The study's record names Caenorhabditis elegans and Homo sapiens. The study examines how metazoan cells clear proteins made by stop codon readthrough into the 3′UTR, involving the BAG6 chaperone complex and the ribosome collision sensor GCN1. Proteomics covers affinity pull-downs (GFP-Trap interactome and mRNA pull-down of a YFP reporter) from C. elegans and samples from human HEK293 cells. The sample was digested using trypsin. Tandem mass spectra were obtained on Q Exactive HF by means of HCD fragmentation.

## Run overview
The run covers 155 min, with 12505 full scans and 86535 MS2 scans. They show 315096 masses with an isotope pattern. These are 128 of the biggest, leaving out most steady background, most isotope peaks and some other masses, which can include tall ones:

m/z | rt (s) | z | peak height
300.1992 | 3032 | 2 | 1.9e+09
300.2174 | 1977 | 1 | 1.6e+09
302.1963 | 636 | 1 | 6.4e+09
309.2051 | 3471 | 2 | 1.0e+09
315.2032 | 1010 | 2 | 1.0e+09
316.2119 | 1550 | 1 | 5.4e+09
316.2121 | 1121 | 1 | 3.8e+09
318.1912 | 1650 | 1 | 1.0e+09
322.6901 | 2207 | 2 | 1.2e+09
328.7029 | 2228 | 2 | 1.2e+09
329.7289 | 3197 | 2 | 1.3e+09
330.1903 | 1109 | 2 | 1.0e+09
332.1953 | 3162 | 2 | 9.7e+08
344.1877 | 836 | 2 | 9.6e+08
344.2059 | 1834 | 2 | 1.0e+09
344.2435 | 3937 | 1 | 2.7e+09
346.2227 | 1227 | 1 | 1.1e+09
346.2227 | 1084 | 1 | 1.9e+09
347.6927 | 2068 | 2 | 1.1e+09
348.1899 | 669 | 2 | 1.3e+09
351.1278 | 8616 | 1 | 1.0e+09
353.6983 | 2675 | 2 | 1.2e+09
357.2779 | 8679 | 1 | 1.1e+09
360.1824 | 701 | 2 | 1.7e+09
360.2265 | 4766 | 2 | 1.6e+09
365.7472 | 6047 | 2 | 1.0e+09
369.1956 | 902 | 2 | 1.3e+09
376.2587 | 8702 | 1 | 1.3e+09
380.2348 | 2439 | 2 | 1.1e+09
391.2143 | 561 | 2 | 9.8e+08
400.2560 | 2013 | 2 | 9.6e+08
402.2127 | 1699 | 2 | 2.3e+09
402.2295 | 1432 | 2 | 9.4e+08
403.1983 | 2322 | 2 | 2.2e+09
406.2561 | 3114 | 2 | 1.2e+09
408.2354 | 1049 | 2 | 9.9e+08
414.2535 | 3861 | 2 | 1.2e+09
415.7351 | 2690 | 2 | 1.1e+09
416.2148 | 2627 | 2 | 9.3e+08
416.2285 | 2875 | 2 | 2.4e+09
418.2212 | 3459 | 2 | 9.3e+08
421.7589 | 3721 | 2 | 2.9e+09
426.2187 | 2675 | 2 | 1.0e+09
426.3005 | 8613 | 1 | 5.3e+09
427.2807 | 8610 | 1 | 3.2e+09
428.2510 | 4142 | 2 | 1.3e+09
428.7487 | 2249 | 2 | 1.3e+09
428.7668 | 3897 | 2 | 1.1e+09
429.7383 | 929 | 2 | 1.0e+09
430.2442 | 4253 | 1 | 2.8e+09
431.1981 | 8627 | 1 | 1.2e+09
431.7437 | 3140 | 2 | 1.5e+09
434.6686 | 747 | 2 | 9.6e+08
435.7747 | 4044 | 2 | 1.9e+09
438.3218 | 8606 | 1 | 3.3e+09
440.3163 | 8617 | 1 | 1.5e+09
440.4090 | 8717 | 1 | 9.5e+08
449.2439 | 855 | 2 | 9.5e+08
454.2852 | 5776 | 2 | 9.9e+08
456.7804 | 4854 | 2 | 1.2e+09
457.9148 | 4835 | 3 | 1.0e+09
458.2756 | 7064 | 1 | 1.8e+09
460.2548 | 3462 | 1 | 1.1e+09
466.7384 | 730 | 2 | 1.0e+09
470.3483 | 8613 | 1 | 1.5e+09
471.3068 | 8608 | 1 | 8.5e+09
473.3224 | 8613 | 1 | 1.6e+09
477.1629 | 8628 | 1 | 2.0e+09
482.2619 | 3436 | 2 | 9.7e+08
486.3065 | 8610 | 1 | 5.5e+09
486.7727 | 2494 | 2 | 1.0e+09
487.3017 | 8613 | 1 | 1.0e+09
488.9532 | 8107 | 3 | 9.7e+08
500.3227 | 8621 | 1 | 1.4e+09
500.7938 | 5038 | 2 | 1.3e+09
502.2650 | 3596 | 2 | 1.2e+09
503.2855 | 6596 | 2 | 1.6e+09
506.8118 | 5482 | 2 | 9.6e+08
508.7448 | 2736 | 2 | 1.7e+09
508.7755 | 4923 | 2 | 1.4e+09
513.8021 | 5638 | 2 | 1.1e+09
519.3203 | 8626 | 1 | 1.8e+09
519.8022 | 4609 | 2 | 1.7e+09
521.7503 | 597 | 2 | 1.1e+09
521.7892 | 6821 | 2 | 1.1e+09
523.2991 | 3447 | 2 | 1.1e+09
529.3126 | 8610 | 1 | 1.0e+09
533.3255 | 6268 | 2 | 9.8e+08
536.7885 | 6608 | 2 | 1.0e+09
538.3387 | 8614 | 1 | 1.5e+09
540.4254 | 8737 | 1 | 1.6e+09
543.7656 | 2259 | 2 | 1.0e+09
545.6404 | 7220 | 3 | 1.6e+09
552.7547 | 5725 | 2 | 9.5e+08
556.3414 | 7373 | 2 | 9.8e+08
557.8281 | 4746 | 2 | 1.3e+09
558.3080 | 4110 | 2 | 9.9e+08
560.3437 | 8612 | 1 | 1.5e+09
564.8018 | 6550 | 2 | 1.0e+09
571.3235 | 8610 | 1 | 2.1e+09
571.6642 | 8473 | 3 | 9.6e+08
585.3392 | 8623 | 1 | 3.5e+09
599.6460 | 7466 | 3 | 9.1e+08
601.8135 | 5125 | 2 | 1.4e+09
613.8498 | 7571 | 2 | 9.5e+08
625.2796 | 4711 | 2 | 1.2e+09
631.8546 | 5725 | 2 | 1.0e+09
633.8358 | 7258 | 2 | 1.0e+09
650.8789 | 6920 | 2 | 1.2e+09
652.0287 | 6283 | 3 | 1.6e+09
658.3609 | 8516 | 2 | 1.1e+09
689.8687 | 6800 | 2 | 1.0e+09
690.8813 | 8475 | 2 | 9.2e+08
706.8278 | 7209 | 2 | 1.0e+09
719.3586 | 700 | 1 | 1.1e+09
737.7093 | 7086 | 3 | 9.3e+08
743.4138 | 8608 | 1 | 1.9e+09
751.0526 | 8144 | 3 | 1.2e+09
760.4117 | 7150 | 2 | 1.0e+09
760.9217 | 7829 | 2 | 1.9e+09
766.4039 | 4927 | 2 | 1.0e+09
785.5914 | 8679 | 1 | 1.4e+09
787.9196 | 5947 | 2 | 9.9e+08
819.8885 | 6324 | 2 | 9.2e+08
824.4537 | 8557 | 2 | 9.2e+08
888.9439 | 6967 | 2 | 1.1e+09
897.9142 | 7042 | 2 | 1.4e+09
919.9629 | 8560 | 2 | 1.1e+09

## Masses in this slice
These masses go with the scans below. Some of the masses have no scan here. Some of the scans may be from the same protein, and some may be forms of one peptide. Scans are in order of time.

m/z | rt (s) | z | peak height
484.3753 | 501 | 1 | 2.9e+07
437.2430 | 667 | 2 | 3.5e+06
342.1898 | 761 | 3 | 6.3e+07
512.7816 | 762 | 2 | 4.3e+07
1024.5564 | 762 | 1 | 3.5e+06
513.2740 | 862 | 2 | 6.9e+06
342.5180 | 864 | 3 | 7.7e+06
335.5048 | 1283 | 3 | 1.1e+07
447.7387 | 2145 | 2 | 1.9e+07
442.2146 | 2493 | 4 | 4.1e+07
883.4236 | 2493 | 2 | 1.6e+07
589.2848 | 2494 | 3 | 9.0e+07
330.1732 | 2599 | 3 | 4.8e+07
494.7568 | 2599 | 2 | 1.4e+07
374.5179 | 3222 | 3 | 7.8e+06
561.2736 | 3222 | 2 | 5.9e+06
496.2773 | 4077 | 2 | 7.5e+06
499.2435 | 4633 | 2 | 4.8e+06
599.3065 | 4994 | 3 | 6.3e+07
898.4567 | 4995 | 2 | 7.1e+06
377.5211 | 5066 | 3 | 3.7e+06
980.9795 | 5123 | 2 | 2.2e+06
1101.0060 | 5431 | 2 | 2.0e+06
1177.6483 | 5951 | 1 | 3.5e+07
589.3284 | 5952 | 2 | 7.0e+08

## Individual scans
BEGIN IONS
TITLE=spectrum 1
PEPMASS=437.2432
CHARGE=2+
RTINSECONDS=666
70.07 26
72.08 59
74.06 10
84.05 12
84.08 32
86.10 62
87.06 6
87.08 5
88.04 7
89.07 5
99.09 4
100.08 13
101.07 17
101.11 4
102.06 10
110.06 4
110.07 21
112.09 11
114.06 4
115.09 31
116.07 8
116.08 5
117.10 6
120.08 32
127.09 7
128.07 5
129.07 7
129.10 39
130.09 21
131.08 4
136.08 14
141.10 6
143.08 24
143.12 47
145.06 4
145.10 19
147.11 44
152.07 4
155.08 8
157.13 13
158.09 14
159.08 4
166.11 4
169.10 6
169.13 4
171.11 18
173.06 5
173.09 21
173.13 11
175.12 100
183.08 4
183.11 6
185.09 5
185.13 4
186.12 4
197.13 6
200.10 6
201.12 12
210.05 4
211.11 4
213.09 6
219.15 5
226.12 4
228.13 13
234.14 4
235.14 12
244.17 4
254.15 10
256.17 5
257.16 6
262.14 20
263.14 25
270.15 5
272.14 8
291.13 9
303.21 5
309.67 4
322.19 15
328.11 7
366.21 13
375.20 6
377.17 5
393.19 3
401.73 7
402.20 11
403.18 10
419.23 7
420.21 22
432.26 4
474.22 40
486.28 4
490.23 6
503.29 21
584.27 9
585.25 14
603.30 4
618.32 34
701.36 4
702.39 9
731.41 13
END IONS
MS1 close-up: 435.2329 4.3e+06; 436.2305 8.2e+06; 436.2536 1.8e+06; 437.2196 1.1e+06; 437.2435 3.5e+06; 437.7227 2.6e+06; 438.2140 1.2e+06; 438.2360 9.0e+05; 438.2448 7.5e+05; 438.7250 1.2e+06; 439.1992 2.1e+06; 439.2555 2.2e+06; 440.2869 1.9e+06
What each peak is: 147.11: y1 +K; 303.21: y2 +R; 432.26: y3 +E; 503.29: y4 +A; 618.32: y5 +D; 309.67: y5++; 731.41: y6 +L; 366.21: y6++; 401.73: y7++ +A; 143.08: b2 +AA; 256.17: b3 +L; 129.10: y1-H2O; 130.09: y1-NH3; 115.09: a2; 84.05: Imm-E-H2O; 84.08: Imm-K-NH3; 86.10: Imm-L/I; 88.04: Imm-D; 101.11: Imm-K; 102.06: Imm-E; 112.09: Imm-R-NH3
Sequences that fit:
1. AALDAERK [0.99]
From: Dynamin (dyn-1, P39055)

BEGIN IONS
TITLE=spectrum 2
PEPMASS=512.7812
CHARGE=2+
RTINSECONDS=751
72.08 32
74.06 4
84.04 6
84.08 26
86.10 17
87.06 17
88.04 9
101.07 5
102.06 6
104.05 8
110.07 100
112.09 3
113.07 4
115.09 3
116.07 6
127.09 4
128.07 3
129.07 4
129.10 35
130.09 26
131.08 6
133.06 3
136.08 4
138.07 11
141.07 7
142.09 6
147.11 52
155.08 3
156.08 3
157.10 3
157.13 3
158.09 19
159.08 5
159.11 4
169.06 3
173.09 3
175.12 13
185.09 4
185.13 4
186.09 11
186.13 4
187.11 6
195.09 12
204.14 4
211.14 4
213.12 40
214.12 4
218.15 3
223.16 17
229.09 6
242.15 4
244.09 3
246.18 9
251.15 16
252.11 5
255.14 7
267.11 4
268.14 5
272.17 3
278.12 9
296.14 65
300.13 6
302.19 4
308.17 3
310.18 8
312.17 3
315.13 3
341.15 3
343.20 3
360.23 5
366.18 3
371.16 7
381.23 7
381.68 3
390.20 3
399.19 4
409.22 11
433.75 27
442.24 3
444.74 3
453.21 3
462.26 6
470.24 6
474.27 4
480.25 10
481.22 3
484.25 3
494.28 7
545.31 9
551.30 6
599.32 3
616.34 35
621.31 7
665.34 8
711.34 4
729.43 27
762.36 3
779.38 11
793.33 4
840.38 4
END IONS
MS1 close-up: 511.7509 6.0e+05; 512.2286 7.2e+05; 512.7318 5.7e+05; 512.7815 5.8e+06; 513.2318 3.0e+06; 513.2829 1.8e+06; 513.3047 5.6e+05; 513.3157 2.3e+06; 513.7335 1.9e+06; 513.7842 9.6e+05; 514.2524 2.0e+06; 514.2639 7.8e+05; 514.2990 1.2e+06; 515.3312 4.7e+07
What each peak is: 147.11: y1 +K; 246.18: y2 +V; 360.23: y3 +N; 474.27: y4 +N; 545.31: y5 +A; 616.34: y6 +A; 729.43: y7 +L; 433.75: y8++ +H; 462.26: y9++ +G; 159.08: b2 +TG; 296.14: b3 +H; 409.22: b4 +L; 480.25: b5 +A; 665.34: b7 +AN; 779.38: b8 +N; 390.20: b8++; 129.10: y1-H2O; 130.09: y1-NH3; 343.20: y3-NH3; 599.32: y6-NH3; 141.07: b2-H2O; 278.12: b3-H2O; 762.36: b8-NH3; 381.68: b8-NH3++; 74.06: a1; 131.08: a2; 268.14: a3; 381.23: a4; 157.13: internal-LA-CO; 158.09: internal-AN-CO; 185.13: internal-LA; 186.09: internal-AN; 195.09: internal-GH; 223.16: internal-HL-CO; 229.09: internal-NN; 251.15: internal-HL; 308.17: internal-GHL; 72.08: Imm-V; 84.08: Imm-K-NH3; 86.10: Imm-L/I; 87.06: Imm-N; 110.07: Imm-H
Sequences that fit:
1. TGHLAANNVK [0.99]
From: Large ribosomal subunit protein eL22 (rpl-22, P52819)

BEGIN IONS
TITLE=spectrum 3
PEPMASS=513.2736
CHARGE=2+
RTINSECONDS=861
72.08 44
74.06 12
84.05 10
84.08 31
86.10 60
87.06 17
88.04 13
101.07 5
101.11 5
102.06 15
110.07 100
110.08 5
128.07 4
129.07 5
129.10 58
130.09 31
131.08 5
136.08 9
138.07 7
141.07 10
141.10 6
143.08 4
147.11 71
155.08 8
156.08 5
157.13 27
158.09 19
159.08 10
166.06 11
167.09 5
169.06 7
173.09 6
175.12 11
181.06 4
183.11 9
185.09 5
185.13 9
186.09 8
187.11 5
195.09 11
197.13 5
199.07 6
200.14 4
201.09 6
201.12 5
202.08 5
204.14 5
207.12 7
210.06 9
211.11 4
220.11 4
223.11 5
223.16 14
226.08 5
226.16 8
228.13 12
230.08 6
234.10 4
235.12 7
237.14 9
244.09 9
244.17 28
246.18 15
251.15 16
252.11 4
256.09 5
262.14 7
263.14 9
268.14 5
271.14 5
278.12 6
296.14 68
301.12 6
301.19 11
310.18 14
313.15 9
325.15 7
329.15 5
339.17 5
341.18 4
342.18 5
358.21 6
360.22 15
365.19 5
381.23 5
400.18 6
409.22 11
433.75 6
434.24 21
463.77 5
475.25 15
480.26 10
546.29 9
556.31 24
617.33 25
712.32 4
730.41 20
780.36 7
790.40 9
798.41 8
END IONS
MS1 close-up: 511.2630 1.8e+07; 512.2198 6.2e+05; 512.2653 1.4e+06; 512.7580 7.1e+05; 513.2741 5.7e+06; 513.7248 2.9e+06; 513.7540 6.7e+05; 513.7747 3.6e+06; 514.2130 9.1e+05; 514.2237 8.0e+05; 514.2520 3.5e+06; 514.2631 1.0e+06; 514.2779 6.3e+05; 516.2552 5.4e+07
Relative to scan 2, the neutral mass is about 0.98 Da heavier. Shared peaks include that scan's b2, b3, b4, b5, y1, y2 and y3. Moved by the same mass: that scan's b8 to 780.36, y4 to 475.25, y5 to 546.29, y6 to 617.33, y7 to 730.41.
What each peak is: 147.11: y1 +K; 246.18: y2 +V; 360.22: y3 +N; 475.25: y4 +N(+0.98); 546.29: y5 +A; 617.33: y6 +A; 730.41: y7 +L; 434.24: y8++ +H; 159.08: b2 +TG; 296.14: b3 +H; 409.22: b4 +L; 480.26: b5 +A; 780.36: b8 +AN(+0.98)N; 129.10: y1-H2O; 130.09: y1-NH3; 141.07: b2-H2O; 278.12: b3-H2O; 325.15: b7-NH3++; 74.06: a1; 131.08: a2; 268.14: a3; 381.23: a4; 143.08: internal-AA; 157.13: internal-LA-CO; 167.09: internal-GH-CO; 185.13: internal-LA; 195.09: internal-GH; 202.08: internal-N(+0.98)N-CO; 223.16: internal-HL-CO; 230.08: internal-N(+0.98)N; 251.15: internal-HL; 301.12: internal-AN(+0.98)N; 329.15: internal-N(+0.98)NV; 400.18: internal-AN(+0.98)NV; 72.08: Imm-V; 84.08: Imm-K-NH3; 86.10: Imm-L/I; 87.06: Imm-N; 101.11: Imm-K; 110.07: Imm-H
Sequences that fit:
1. TGHLAAN(+0.98)NVK [0.90]
2. TGHLAANN(+0.98)VK [0.10]
The doubt is over which residue is modified.
From: Large ribosomal subunit protein eL22 (rpl-22, P52819)

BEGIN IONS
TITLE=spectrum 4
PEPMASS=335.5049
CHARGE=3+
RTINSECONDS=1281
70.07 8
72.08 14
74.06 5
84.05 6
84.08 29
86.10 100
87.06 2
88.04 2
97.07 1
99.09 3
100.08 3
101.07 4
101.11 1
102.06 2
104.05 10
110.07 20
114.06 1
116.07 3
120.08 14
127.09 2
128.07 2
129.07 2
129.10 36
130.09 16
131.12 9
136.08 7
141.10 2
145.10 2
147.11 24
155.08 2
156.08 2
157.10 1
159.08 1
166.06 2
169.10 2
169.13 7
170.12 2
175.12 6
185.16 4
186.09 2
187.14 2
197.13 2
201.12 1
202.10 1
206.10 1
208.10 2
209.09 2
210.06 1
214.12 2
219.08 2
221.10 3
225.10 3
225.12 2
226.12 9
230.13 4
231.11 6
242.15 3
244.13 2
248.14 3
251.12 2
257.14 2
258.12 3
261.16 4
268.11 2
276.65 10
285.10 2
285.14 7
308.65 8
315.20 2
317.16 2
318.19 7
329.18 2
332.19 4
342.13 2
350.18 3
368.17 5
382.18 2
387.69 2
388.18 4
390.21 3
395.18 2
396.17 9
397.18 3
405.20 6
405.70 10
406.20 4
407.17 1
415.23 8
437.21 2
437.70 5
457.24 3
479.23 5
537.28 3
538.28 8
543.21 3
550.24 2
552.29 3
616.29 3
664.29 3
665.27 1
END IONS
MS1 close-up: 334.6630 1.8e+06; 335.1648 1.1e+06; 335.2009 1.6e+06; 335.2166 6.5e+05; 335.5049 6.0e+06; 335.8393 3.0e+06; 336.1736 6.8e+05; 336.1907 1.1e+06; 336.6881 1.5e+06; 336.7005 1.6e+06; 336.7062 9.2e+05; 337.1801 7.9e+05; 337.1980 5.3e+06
What each peak is: 147.11: y1 +K; 74.06: y1++; 261.16: y2 +N; 332.19: y3 +A; 479.23: y4 +M(+15.99); 616.29: y5 +H; 308.65: y5++; 206.10: y5+++; 382.18: y6++ +F; 242.15: b2 +LQ; 129.10: y1-H2O; 130.09: y1-NH3; 244.13: y2-NH3; 415.23: y4-CH4SO; 552.29: y5-CH4SO; 276.65: y5-CH4SO++; 350.18: y6-CH4SO++; 437.70: y7-NH3++; 225.12: b2-NH3; 84.05: Imm-Q-NH3; 84.08: Imm-K-NH3; 86.10: Imm-L/I; 87.06: Imm-N; 101.07: Imm-Q; 101.11: Imm-K; 104.05: Imm-M; 110.07: Imm-H; 120.08: Imm-F
Sequences that fit:
1. LQFHM(+15.99)ANK [0.99]
From: MARVEL domain-containing protein (CELE_K09G1.1, Q9XVL1)

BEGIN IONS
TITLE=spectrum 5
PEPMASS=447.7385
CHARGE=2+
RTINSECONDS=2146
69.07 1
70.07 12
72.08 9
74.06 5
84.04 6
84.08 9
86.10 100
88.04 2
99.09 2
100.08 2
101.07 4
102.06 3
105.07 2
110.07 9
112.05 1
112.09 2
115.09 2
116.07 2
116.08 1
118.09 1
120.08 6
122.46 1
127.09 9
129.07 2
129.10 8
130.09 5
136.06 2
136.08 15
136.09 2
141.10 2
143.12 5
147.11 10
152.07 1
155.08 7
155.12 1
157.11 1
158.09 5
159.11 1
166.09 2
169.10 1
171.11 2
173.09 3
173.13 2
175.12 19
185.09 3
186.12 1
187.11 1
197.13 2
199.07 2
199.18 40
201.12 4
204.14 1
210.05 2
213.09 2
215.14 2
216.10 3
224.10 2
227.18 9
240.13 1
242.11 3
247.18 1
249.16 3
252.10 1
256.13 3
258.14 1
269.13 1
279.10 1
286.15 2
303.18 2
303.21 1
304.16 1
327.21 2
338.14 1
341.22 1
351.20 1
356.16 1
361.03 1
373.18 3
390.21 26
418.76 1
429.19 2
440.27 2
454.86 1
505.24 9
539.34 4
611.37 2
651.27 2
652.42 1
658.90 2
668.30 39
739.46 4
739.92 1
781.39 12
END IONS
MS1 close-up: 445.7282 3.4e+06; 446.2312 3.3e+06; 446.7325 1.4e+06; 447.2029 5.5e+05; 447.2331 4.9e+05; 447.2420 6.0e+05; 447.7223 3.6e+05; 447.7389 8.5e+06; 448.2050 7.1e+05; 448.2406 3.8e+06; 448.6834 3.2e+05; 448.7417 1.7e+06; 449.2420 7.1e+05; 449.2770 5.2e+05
What each peak is: 175.12: y1 +R; 303.18: y2 +Q; 390.21: y3 +S; 505.24: y4 +D; 668.30: y5 +Y; 781.39: y6 +L; 227.18: b2 +IL; 157.11: y1-H2O; 158.09: y1-NH3; 286.15: y2-NH3; 373.18: y3-NH3; 651.27: y5-NH3; 199.18: a2; 216.10: internal-SQ; 279.10: internal-YD; 84.04: Imm-Q-NH3; 86.10: Imm-L/I; 88.04: Imm-D; 101.07: Imm-Q; 112.09: Imm-R-NH3; 136.08: Imm-Y
Sequences that fit:
1. ILYDSQR [0.99]
From: 2-oxoisovalerate dehydrogenase subunit alpha, mitochondrial (bckd-1A, O45924)

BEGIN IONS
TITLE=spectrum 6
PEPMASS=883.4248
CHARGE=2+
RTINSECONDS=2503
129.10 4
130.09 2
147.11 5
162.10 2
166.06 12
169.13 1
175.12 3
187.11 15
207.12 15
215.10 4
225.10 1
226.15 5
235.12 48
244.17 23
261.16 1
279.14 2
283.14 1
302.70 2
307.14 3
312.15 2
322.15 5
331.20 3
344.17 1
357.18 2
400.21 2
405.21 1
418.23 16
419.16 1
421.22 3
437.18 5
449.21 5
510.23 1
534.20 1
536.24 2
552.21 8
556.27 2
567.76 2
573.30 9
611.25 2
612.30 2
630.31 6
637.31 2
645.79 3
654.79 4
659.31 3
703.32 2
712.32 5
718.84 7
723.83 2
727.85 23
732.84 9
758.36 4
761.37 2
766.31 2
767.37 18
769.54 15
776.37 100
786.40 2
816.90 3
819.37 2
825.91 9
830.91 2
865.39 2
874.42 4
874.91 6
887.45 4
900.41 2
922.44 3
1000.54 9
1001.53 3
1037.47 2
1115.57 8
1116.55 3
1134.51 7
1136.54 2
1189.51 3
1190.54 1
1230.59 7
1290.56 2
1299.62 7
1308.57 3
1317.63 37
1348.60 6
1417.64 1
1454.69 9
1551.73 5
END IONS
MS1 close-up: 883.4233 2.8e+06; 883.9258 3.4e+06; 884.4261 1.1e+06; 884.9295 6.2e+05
What each peak is: 147.11: y1 +K; 244.17: y2 +P; 331.20: y3 +S; 418.23: y4 +S; 630.31: y6 +PD; 786.40: y7 +R; 887.45: y8 +T; 1000.54: y9 +I; 1115.57: y10 +D; 1230.59: y11 +D; 1317.63: y12 +S; 659.31: y12++; 1454.69: y13 +H; 727.85: y13++; 1551.73: y14 +P; 776.37: y14++; 825.91: y15++ +V; 215.10: b2 +DV; 312.15: b3 +P; 449.21: b4 +H; 536.24: b5 +S; 766.31: b7 +DD; 1136.54: b10 +ITR; 1348.60: b12 +PD; 129.10: y1-H2O; 130.09: y1-NH3; 226.15: y2-H2O; 400.21: y4-H2O; 612.30: y6-H2O; 1299.62: y12-H2O; 718.84: y13-H2O++; 767.37: y14-H2O++; 816.90: y15-H2O++; 1417.64: b13-H2O; 187.11: a2; 421.22: a4; 874.42: parent-H2O++; 874.91: parent-NH3++; 207.12: internal-PH-CO; 225.10: internal-HS; 235.12: internal-PH; 322.15: internal-PHS; 437.18: internal-PHSD; 552.21: internal-PHSDD
Sequences that fit:
1. DVPHSDDITRPDSSPK [0.99]
From: MARVEL domain-containing protein (CELE_K09G1.1, Q9XVL1)

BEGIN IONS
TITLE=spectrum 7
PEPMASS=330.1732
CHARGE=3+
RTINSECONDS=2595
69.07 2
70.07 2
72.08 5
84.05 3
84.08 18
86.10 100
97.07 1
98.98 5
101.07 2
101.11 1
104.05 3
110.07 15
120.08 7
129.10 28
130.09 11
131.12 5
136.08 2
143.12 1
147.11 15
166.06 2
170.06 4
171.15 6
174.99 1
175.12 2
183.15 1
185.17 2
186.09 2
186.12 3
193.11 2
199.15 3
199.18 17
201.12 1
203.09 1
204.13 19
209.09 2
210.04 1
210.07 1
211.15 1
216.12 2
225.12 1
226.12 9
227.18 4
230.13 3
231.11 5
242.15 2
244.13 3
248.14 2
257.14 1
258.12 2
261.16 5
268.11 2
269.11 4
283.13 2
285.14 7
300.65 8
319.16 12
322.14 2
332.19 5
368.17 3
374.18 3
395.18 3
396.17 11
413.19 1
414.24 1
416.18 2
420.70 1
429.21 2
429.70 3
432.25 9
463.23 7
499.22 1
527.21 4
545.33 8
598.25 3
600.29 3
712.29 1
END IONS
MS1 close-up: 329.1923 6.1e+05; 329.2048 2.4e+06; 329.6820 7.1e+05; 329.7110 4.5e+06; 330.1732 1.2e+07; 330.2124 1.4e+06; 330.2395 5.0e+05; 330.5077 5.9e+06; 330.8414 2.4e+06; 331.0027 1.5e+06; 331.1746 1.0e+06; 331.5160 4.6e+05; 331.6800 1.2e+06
Compared with scan 4, this peptide measures about 16.00 Da lighter. The peaks in common include scan 4's b2, y1, y2 and y3. Shifted by that mass, divided by the ion's charge: scan 4's y4 to 463.23, y5 to 600.29, y5++ to 300.65, y6++ to 374.18.
What each peak is: 147.11: y1 +K; 261.16: y2 +N; 332.19: y3 +A; 463.23: y4 +M; 600.29: y5 +H; 300.65: y5++; 374.18: y6++ +F; 242.15: b2 +LQ; 129.10: y1-H2O; 130.09: y1-NH3; 244.13: y2-NH3; 429.70: y7-NH3++; 225.12: b2-NH3; 203.09: internal-MA; 257.14: internal-FH-CO; 269.11: internal-HM; 285.14: internal-FH; 413.19: internal-QFH; 416.18: internal-FHM; 84.05: Imm-Q-NH3; 84.08: Imm-K-NH3; 86.10: Imm-L/I; 101.07: Imm-Q; 101.11: Imm-K; 104.05: Imm-M; 110.07: Imm-H; 120.08: Imm-F
Sequences that fit:
1. LQFHMANK [0.99]
From: MARVEL domain-containing protein (CELE_K09G1.1, Q9XVL1)

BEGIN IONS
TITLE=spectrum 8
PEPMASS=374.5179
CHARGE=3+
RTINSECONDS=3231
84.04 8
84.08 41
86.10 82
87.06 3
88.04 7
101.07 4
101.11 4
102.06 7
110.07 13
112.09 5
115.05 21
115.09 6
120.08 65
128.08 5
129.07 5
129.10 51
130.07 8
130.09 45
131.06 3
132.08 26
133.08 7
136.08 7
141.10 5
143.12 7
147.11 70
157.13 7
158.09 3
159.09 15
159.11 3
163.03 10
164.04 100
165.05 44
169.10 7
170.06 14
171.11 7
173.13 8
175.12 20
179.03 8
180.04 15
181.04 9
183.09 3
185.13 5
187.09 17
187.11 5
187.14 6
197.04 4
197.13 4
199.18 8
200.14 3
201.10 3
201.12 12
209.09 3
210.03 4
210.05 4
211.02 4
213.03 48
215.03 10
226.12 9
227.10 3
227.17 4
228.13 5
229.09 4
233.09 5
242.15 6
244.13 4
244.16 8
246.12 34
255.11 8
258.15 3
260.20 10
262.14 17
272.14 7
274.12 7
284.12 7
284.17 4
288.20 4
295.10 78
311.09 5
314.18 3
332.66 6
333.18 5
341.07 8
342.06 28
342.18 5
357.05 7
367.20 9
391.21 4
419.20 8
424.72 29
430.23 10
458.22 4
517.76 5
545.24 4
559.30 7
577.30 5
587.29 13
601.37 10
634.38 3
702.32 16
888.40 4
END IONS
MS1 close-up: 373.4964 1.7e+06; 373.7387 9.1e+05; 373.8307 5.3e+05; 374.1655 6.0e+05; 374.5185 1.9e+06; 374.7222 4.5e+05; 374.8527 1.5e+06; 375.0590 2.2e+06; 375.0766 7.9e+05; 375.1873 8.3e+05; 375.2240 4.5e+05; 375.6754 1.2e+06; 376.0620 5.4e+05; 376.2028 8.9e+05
What each peak is: 147.11: y1 +K; 262.14: y2 +D; 333.18: y3 +A; 430.23: y4 +P; 577.30: y5 +F; 367.20: y6++ +R; 424.72: y7++ +D; 517.76: y8++ +W; 274.12: b2 +SW; 545.24: b4 +DR; 129.10: y1-H2O; 130.09: y1-NH3; 244.13: y2-H2O; 246.12: a2; 284.12: internal-PAD; 419.20: internal-DRF; 458.22: internal-WDR; 84.08: Imm-K-NH3; 88.04: Imm-D; 101.11: Imm-K; 112.09: Imm-R-NH3; 120.08: Imm-F; 159.09: Imm-W
Sequences that fit:
1. SWDRFPADK [0.99]
From: Acyl carrier protein (ndab-2, Q20122)

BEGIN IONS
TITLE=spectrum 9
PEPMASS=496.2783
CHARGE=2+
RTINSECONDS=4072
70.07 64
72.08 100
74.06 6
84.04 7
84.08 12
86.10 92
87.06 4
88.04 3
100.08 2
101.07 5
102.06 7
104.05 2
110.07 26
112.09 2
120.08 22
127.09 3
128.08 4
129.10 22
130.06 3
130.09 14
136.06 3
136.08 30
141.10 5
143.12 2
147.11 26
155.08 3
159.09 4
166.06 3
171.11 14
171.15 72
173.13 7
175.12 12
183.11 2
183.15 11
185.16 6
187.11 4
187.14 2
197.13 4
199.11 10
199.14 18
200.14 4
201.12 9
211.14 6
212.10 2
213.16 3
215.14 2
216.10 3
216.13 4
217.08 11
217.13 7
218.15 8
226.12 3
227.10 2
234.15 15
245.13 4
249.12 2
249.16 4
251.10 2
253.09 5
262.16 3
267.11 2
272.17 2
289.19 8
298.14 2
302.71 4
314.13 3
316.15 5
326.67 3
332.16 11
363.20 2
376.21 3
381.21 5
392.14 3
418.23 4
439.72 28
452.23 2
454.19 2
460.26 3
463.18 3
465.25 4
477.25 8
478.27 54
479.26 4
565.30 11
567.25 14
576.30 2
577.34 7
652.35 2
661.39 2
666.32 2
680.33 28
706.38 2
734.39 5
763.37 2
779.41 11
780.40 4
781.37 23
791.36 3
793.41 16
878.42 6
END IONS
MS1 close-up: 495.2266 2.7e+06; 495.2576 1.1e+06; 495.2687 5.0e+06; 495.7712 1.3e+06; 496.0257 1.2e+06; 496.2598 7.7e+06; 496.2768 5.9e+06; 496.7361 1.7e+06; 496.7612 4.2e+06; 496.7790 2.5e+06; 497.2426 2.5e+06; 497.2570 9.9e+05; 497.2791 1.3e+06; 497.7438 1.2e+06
What each peak is: 147.11: y1 +K; 234.15: y2 +S; 381.21: y3 +F; 478.27: y4 +P; 577.34: y5 +V; 706.38: y6 +E; 793.41: y7 +S; 199.14: b2 +VV; 129.10: y1-H2O; 130.09: y1-NH3; 216.13: y2-H2O; 363.20: y3-H2O; 460.26: y4-H2O; 171.15: a2; 187.11: internal-VS; 197.13: internal-VP; 217.08: internal-SE; 217.13: internal-PF-CO; 245.13: internal-PF; 298.14: internal-VSE-H2O; 316.15: internal-VSE; 332.16: internal-PFS; 70.07: Imm-P; 72.08: Imm-V; 84.04: Imm-E-H2O; 84.08: Imm-K-NH3; 102.06: Imm-E; 120.08: Imm-F
Sequences that fit:
1. VVSEVPFSK [0.99]
From: Large ribosomal subunit protein eL22 (rpl-22, P52819)

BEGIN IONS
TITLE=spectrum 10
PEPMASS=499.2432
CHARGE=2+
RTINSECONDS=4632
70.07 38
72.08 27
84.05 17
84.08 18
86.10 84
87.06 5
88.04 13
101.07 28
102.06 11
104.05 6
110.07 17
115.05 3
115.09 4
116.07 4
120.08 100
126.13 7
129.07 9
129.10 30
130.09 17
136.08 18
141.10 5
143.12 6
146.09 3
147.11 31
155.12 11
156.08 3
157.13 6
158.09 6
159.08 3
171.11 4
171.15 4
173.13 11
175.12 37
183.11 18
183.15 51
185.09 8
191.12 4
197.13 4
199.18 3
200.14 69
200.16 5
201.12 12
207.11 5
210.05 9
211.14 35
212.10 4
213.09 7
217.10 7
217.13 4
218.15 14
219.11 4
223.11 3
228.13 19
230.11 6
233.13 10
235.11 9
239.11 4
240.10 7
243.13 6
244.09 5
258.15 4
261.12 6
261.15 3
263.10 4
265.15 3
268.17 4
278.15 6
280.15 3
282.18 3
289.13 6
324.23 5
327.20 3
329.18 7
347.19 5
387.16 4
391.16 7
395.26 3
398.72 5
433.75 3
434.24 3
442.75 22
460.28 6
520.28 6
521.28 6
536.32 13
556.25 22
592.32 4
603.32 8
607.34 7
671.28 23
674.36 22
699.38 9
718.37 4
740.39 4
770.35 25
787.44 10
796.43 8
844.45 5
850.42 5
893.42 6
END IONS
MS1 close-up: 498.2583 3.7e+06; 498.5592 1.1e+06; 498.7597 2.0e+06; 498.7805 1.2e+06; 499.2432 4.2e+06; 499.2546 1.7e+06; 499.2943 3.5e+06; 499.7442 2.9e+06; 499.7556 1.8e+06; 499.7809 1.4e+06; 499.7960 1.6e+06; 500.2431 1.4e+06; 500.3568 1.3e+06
What each peak is: 175.12: y1 +R; 556.25: y4 +SYM; 671.28: y5 +D; 770.35: y6 +V; 228.13: b2 +NL; 327.20: b3 +V; 158.09: y1-NH3; 289.13: y2-NH3; 87.06: a1; 200.14: a2; 72.08: Imm-V; 86.10: Imm-L/I; 88.04: Imm-D; 104.05: Imm-M; 136.08: Imm-Y
Sequences that fit:
1. NLVDSYMR [0.95]
From: Dynamin (dyn-1, P39055)

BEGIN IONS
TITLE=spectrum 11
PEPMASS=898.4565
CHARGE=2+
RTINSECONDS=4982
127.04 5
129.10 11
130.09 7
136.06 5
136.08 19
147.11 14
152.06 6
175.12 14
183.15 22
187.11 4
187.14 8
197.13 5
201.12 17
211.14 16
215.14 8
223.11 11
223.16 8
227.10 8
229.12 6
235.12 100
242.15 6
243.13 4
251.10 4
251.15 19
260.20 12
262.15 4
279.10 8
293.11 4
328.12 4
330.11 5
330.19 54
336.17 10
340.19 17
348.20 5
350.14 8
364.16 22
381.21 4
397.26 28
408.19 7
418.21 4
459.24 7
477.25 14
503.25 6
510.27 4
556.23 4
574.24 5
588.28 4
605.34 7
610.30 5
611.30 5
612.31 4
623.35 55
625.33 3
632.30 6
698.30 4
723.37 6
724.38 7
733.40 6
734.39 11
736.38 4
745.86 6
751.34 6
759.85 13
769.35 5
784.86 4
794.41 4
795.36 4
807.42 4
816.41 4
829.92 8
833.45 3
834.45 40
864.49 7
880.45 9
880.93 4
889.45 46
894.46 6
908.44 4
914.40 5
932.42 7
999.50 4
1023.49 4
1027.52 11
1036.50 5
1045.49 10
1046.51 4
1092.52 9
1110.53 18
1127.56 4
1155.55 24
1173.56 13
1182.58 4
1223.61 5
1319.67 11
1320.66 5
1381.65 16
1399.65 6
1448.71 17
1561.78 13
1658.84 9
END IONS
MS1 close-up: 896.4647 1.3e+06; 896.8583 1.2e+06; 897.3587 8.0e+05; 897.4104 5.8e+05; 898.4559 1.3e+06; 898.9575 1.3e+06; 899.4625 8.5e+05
What each peak is: 147.11: y1 +K; 260.20: y2 +L; 397.26: y3 +H; 623.35: y5 +PE; 864.49: y7 +LQ; 1319.67: y10 +YEY; 1448.71: y11 +E; 1561.78: y12 +L; 1658.84: y13 +P; 829.92: y13++; 235.12: b2 +HP; 348.20: b3 +L; 477.25: b4 +E; 769.35: b6 +YE; 932.42: b7 +Y; 1045.49: b8 +L; 1173.56: b9 +Q; 1399.65: b11 +PE; 129.10: y1-H2O; 130.09: y1-NH3; 605.34: y5-H2O; 733.40: y6-H2O; 734.39: y6-NH3; 330.19: b3-H2O; 459.24: b4-H2O; 751.34: b6-H2O; 914.40: b7-H2O; 1155.55: b9-H2O; 1381.65: b11-H2O; 759.85: b12-H2O++; 889.45: parent-H2O++; 183.15: internal-PL-CO; 211.14: internal-PL; 215.14: internal-LE-CO; 223.16: internal-HL-CO; 227.10: internal-PE; 242.15: internal-LQ; 243.13: internal-LE; 251.15: internal-HL; 293.11: internal-EY; 340.19: internal-PLE; 364.16: internal-PEH; 503.25: internal-PLEY; 632.30: internal-PLEYE; 136.08: Imm-Y
Sequences that fit:
1. HPLEYEYLQPEHLK [0.99]
From: EthanolaminePhosphoTransferase 1 homolog (ept-1, O44732)

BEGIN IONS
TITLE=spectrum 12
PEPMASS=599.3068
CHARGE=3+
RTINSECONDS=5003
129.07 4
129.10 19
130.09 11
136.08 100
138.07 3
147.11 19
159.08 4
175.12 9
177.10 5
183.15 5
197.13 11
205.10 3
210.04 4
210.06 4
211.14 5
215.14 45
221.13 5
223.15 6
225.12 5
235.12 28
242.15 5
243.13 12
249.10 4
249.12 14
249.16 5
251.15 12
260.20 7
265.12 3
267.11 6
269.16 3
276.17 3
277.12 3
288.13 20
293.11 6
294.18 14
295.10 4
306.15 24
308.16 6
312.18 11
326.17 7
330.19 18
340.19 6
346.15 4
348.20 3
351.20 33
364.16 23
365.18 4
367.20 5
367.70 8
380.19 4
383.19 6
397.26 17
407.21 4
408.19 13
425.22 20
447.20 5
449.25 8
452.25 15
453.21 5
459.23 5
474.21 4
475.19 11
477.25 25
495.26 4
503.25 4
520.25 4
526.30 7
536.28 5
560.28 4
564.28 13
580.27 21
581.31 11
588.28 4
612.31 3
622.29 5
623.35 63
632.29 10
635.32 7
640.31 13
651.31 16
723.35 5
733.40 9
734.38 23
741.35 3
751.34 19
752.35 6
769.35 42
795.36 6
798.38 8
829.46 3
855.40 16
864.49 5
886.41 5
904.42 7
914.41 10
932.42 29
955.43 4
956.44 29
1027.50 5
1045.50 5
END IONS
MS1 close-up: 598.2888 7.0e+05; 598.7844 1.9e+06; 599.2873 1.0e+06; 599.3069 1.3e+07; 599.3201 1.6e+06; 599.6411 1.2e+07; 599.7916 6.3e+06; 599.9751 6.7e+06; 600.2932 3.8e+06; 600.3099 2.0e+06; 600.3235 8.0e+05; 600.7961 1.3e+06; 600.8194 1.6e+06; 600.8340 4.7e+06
The same neutral mass as scan 11, at another charge and at about the same time. Shared peaks include scan 11's b6, b7, b8, y1, y2, y3, y5 and y7.
What each peak is: 147.11: y1 +K; 260.20: y2 +L; 397.26: y3 +H; 526.30: y4 +E; 623.35: y5 +P; 312.18: y5++; 864.49: y7 +LQ; 235.12: b2 +HP; 348.20: b3 +L; 477.25: b4 +E; 640.31: b5 +Y; 769.35: b6 +E; 932.42: b7 +Y; 1045.50: b8 +L; 129.10: y1-H2O; 130.09: y1-NH3; 733.40: y6-H2O; 734.38: y6-NH3; 367.20: y6-H2O++; 367.70: y6-NH3++; 330.19: b3-H2O; 459.23: b4-H2O; 622.29: b5-H2O; 751.34: b6-H2O; 914.41: b7-H2O; 449.25: a4; 904.42: a7; 183.15: internal-PL-CO; 211.14: internal-PL; 215.14: internal-LE-CO; 223.15: internal-HL-CO; 225.12: internal-LE-H2O; 242.15: internal-LQ; 243.13: internal-LE; 249.10: internal-EH-H2O; 251.15: internal-HL; 265.12: internal-EY-CO; 267.11: internal-EH; 293.11: internal-EY; 340.19: internal-PLE; 346.15: internal-PEH-H2O; 364.16: internal-PEH; 380.19: internal-EHL; 503.25: internal-PLEY; 632.29: internal-PLEYE; 795.36: internal-PLEYEY; 136.08: Imm-Y
Sequences that fit:
1. HPLEYEYLQPEHLK [0.99]
From: EthanolaminePhosphoTransferase 1 homolog (ept-1, O44732)

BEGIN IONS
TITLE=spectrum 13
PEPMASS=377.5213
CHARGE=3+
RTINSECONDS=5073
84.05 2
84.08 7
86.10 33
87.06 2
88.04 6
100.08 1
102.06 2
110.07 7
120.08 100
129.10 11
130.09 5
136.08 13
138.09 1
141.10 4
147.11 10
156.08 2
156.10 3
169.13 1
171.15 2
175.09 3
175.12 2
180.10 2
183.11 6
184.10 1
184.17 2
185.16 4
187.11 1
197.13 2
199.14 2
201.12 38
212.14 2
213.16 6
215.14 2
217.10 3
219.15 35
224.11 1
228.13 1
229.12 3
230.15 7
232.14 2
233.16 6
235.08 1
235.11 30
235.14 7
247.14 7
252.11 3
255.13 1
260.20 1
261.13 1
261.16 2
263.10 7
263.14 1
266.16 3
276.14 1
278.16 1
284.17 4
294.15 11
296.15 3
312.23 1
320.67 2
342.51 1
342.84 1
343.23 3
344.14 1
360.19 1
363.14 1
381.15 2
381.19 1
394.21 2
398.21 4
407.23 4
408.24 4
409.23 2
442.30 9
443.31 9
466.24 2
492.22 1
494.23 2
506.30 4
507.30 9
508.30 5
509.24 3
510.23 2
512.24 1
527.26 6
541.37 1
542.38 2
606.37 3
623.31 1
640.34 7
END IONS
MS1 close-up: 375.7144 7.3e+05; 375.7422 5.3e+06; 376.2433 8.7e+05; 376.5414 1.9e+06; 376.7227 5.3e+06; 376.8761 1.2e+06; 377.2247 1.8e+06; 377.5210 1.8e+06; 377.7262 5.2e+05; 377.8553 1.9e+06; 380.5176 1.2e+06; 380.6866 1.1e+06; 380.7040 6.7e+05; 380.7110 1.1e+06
What each peak is: 147.11: y1 +K; 284.17: y2 +H; 398.21: y3 +N; 527.26: y4 +E; 640.34: y5 +L; 320.67: y5++; 394.21: y6++ +F; 229.12: b2 +DL; 344.14: b3 +D; 129.10: y1-H2O; 130.09: y1-NH3; 266.16: y2-H2O; 381.19: y3-NH3; 509.24: y4-H2O; 510.23: y4-NH3; 255.13: y4-H2O++; 623.31: y5-NH3; 88.04: a1; 201.12: a2; 224.11: internal-NH-CO; 233.16: internal-FL-CO; 235.11: internal-DF-CO; 252.11: internal-NH; 261.16: internal-FL; 263.10: internal-DF; 363.14: internal-ENH-H2O; 381.15: internal-ENH; 494.23: internal-LENH; 84.05: Imm-E-H2O; 84.08: Imm-K-NH3; 86.10: Imm-L/I; 87.06: Imm-N; 102.06: Imm-E; 110.07: Imm-H; 120.08: Imm-F
Sequences that fit:
1. DLDFLENHK [0.99]
From: PIPK domain-containing protein (ppk-1, O01759)

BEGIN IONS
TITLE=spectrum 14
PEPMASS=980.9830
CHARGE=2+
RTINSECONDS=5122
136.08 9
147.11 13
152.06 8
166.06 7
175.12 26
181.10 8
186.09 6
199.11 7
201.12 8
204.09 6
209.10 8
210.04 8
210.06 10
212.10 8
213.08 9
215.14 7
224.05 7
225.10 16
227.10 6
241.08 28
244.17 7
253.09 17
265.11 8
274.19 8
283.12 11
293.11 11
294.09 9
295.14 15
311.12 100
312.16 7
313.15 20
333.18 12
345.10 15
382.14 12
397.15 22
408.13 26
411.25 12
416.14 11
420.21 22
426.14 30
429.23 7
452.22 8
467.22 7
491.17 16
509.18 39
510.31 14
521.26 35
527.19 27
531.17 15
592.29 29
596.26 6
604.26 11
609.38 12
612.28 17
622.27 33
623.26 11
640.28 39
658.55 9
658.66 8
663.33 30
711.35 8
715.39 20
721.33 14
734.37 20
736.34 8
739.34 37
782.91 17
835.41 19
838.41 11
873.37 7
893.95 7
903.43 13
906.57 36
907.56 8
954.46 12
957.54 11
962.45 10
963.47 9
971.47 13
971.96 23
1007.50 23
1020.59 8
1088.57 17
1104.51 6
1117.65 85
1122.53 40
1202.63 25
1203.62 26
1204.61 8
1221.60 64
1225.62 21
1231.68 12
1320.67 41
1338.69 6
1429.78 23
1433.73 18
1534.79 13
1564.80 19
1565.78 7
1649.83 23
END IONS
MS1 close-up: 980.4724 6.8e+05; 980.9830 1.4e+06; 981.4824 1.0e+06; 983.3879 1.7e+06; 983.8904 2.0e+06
What each peak is: 175.12: y1 +R; 274.19: y2 +V; 411.25: y3 +H; 510.31: y4 +V; 609.38: y5 +V; 1020.59: y9; 1117.65: y10 +P; 1231.68: y11 +N; 1429.78: y13 +PT; 715.39: y13++; 345.10: b3 +DDN; 416.14: b4 +A; 531.17: b5 +D; 971.47: parent-H2O++; 971.96: parent-NH3++
Sequences that fit:
1. DDNADPTNPNPSIVVHVR selected as M+1 [0.99]
From: RRM domain-containing protein (hrpl-1, Q95QR5)

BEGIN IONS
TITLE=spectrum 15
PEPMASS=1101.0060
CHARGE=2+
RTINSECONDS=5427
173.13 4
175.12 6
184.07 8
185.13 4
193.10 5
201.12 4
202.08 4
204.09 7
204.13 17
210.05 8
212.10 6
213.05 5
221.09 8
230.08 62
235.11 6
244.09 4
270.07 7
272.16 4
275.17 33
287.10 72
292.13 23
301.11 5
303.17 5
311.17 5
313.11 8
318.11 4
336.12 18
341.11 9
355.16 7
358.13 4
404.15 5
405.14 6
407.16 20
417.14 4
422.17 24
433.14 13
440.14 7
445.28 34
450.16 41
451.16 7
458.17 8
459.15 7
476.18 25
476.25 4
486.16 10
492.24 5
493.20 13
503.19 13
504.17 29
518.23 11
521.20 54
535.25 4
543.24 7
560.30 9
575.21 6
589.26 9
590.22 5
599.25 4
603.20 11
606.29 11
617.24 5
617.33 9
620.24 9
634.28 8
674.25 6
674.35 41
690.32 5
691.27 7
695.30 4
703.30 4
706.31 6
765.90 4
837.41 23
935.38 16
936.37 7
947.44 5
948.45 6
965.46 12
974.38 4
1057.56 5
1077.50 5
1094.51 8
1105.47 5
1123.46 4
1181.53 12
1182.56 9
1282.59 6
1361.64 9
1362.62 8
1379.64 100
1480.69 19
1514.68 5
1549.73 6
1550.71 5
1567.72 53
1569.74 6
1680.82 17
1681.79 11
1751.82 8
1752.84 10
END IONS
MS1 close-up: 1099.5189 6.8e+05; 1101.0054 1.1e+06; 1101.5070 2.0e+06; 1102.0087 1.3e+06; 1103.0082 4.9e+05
What each peak is: 204.13: y2 +GK; 275.17: y3 +A; 445.28: y5 +GI; 560.30: y6 +D; 617.33: y7 +G; 674.35: y8 +G; 837.41: y9 +Y; 965.46: y10 +Q; 1094.51: y11 +E; 1181.53: y12 +S; 1282.59: y13 +T; 1379.64: y14 +P; 690.32: y14++; 1480.69: y15 +T; 1567.72: y16 +S; 1680.82: y17 +I; 230.08: b2 +NN(+0.98); 287.10: b3 +G; 450.16: b4 +Y; 521.20: b5 +A; 634.28: b6 +I; 948.45: y10-NH3; 1077.50: y11-NH3; 1361.64: y14-H2O; 1362.62: y14-NH3; 1549.73: y16-H2O; 1550.71: y16-NH3; 213.05: b2-NH3; 270.07: b3-NH3; 433.14: b4-NH3; 503.19: b5-H2O; 504.17: b5-NH3; 703.30: b7-H2O; 202.08: a2; 422.17: a4; 493.20: a5; 606.29: a6; 173.13: internal-IS-CO; 185.13: internal-AI; 193.10: internal-GY-CO; 201.12: internal-IS; 221.09: internal-GY; 235.11: internal-YA; 292.13: internal-QY; 336.12: internal-N(+0.98)GY; 407.16: internal-N(+0.98)GYA; 543.24: internal-PTSEQ; 706.31: internal-PTSEQY
Sequences that fit:
1. NN(+0.98)GYAISTPTSEQYGGDGIAGK [0.95]
From: 2-oxoisovalerate dehydrogenase subunit alpha, mitochondrial (bckd-1A, O45924)

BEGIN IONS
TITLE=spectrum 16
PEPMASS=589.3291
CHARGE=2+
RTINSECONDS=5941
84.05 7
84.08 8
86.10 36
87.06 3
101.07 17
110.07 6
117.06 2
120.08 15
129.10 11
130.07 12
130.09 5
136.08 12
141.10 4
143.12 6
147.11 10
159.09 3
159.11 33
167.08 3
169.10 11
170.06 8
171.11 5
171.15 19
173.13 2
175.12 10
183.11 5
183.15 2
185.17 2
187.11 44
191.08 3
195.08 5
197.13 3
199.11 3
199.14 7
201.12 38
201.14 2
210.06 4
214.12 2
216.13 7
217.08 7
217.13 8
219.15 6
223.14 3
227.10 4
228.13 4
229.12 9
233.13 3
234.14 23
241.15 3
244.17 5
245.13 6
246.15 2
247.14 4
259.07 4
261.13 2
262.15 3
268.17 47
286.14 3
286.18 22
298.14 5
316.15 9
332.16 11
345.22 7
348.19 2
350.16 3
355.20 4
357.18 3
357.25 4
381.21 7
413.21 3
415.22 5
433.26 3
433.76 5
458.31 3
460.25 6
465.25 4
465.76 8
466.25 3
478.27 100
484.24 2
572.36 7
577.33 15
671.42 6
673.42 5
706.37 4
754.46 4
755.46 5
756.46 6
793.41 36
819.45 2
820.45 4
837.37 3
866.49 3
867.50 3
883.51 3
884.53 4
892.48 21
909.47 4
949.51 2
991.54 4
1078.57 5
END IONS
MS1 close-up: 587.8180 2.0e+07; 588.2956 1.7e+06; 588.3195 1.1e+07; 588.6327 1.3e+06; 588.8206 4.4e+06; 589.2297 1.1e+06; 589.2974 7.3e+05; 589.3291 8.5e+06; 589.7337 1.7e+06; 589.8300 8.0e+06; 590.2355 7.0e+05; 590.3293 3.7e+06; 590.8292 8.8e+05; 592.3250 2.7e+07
Relative to scan 9, the neutral mass is about 186.10 Da heavier. The peaks in common include that scan's y1, y2, y3, y4, y5, y6 and y7.
What each peak is: 147.11: y1 +K; 234.14: y2 +S; 381.21: y3 +F; 478.27: y4 +P; 577.33: y5 +V; 706.37: y6 +E; 793.41: y7 +S; 892.48: y8 +V; 991.54: y9 +V; 1078.57: y10 +S; 187.11: b2 +VS; 286.18: b3 +V; 129.10: y1-H2O; 130.09: y1-NH3; 216.13: y2-H2O; 460.25: y4-H2O; 169.10: b2-H2O; 268.17: b3-H2O; 159.11: a2; 171.15: internal-VV-CO; 197.13: internal-VP; 199.14: internal-VV; 217.08: internal-SE; 217.13: internal-PF-CO; 245.13: internal-PF; 298.14: internal-VSE-H2O; 316.15: internal-VSE; 332.16: internal-PFS; 413.21: internal-SEVP; 415.22: internal-VVSE; 84.05: Imm-E-H2O; 84.08: Imm-K-NH3; 120.08: Imm-F
Sequences that fit:
1. VSVVSEVPFSK [0.99]
From: Large ribosomal subunit protein eL22 (rpl-22, P52819)
Probably co-isolated: DLQM(+15.99)VNIGLR (2+), giving 175.12: y1; 229.12: b2; 345.22: y3; 357.18: b3; 458.31: y4; 572.36: y5; 671.42: y6

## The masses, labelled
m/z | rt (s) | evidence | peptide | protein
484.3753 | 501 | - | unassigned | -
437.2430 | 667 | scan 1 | AALDAERK | dyn-1
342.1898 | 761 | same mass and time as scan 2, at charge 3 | TGHLAANNVK | rpl-22
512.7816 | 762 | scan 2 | TGHLAANNVK | rpl-22
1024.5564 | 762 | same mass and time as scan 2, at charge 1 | TGHLAANNVK | rpl-22
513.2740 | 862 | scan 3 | TGHLAAN(+0.98)NVK (site uncertain) | rpl-22
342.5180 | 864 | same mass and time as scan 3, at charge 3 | TGHLAAN(+0.98)NVK (site uncertain) | rpl-22
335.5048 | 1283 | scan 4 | LQFHM(+15.99)ANK | MARVEL domain-containing protein (Q9XVL1)
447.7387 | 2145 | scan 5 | ILYDSQR | bckd-1A
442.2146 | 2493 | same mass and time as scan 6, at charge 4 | DVPHSDDITRPDSSPK | MARVEL domain-containing protein (Q9XVL1)
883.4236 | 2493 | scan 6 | DVPHSDDITRPDSSPK | MARVEL domain-containing protein (Q9XVL1)
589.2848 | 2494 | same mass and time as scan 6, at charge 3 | DVPHSDDITRPDSSPK | MARVEL domain-containing protein (Q9XVL1)
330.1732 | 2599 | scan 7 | LQFHMANK | MARVEL domain-containing protein (Q9XVL1)
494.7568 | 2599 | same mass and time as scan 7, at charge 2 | LQFHMANK | MARVEL domain-containing protein (Q9XVL1)
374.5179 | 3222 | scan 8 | SWDRFPADK | ndab-2
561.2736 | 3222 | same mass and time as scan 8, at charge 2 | SWDRFPADK | ndab-2
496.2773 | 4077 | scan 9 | VVSEVPFSK | rpl-22
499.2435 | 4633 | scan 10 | NLVDSYMR | dyn-1
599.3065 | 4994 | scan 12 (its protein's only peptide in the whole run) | HPLEYEYLQPEHLK | ept-1 (rests on one peptide)
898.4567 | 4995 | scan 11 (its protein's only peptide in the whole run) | HPLEYEYLQPEHLK | ept-1 (rests on one peptide)
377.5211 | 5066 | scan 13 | DLDFLENHK | ppk-1
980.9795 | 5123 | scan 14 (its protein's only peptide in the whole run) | DDNADPTNPNPSIVVHVR selected as M+1 | hrpl-1 (rests on one peptide)
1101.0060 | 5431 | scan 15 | NN(+0.98)GYAISTPTSEQYGGDGIAGK | bckd-1A
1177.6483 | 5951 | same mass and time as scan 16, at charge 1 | VSVVSEVPFSK | rpl-22
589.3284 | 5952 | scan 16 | VSVVSEVPFSK | rpl-22

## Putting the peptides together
- Scans 1 and 10: 2 peptides of Dynamin (dyn-1, P39055). These scans cover residues 252-259 and 658-665 of its 830 residues.
- Scans 2, 3, 9 and 16: 3 peptides of Large ribosomal subunit protein eL22 (rpl-22, P52819). These scans cover residues 55-64 and 72-82 of its 130 residues.
- Scans 4, 6 and 7: 2 peptides of MARVEL domain-containing protein (CELE_K09G1.1, Q9XVL1). These scans cover residues 17-32 and 38-45 of its 211 residues.
- Scans 5 and 15: 2 peptides of 2-oxoisovalerate dehydrogenase subunit alpha, mitochondrial (bckd-1A, O45924). These scans cover residues 101-107 and 250-271 of its 431 residues.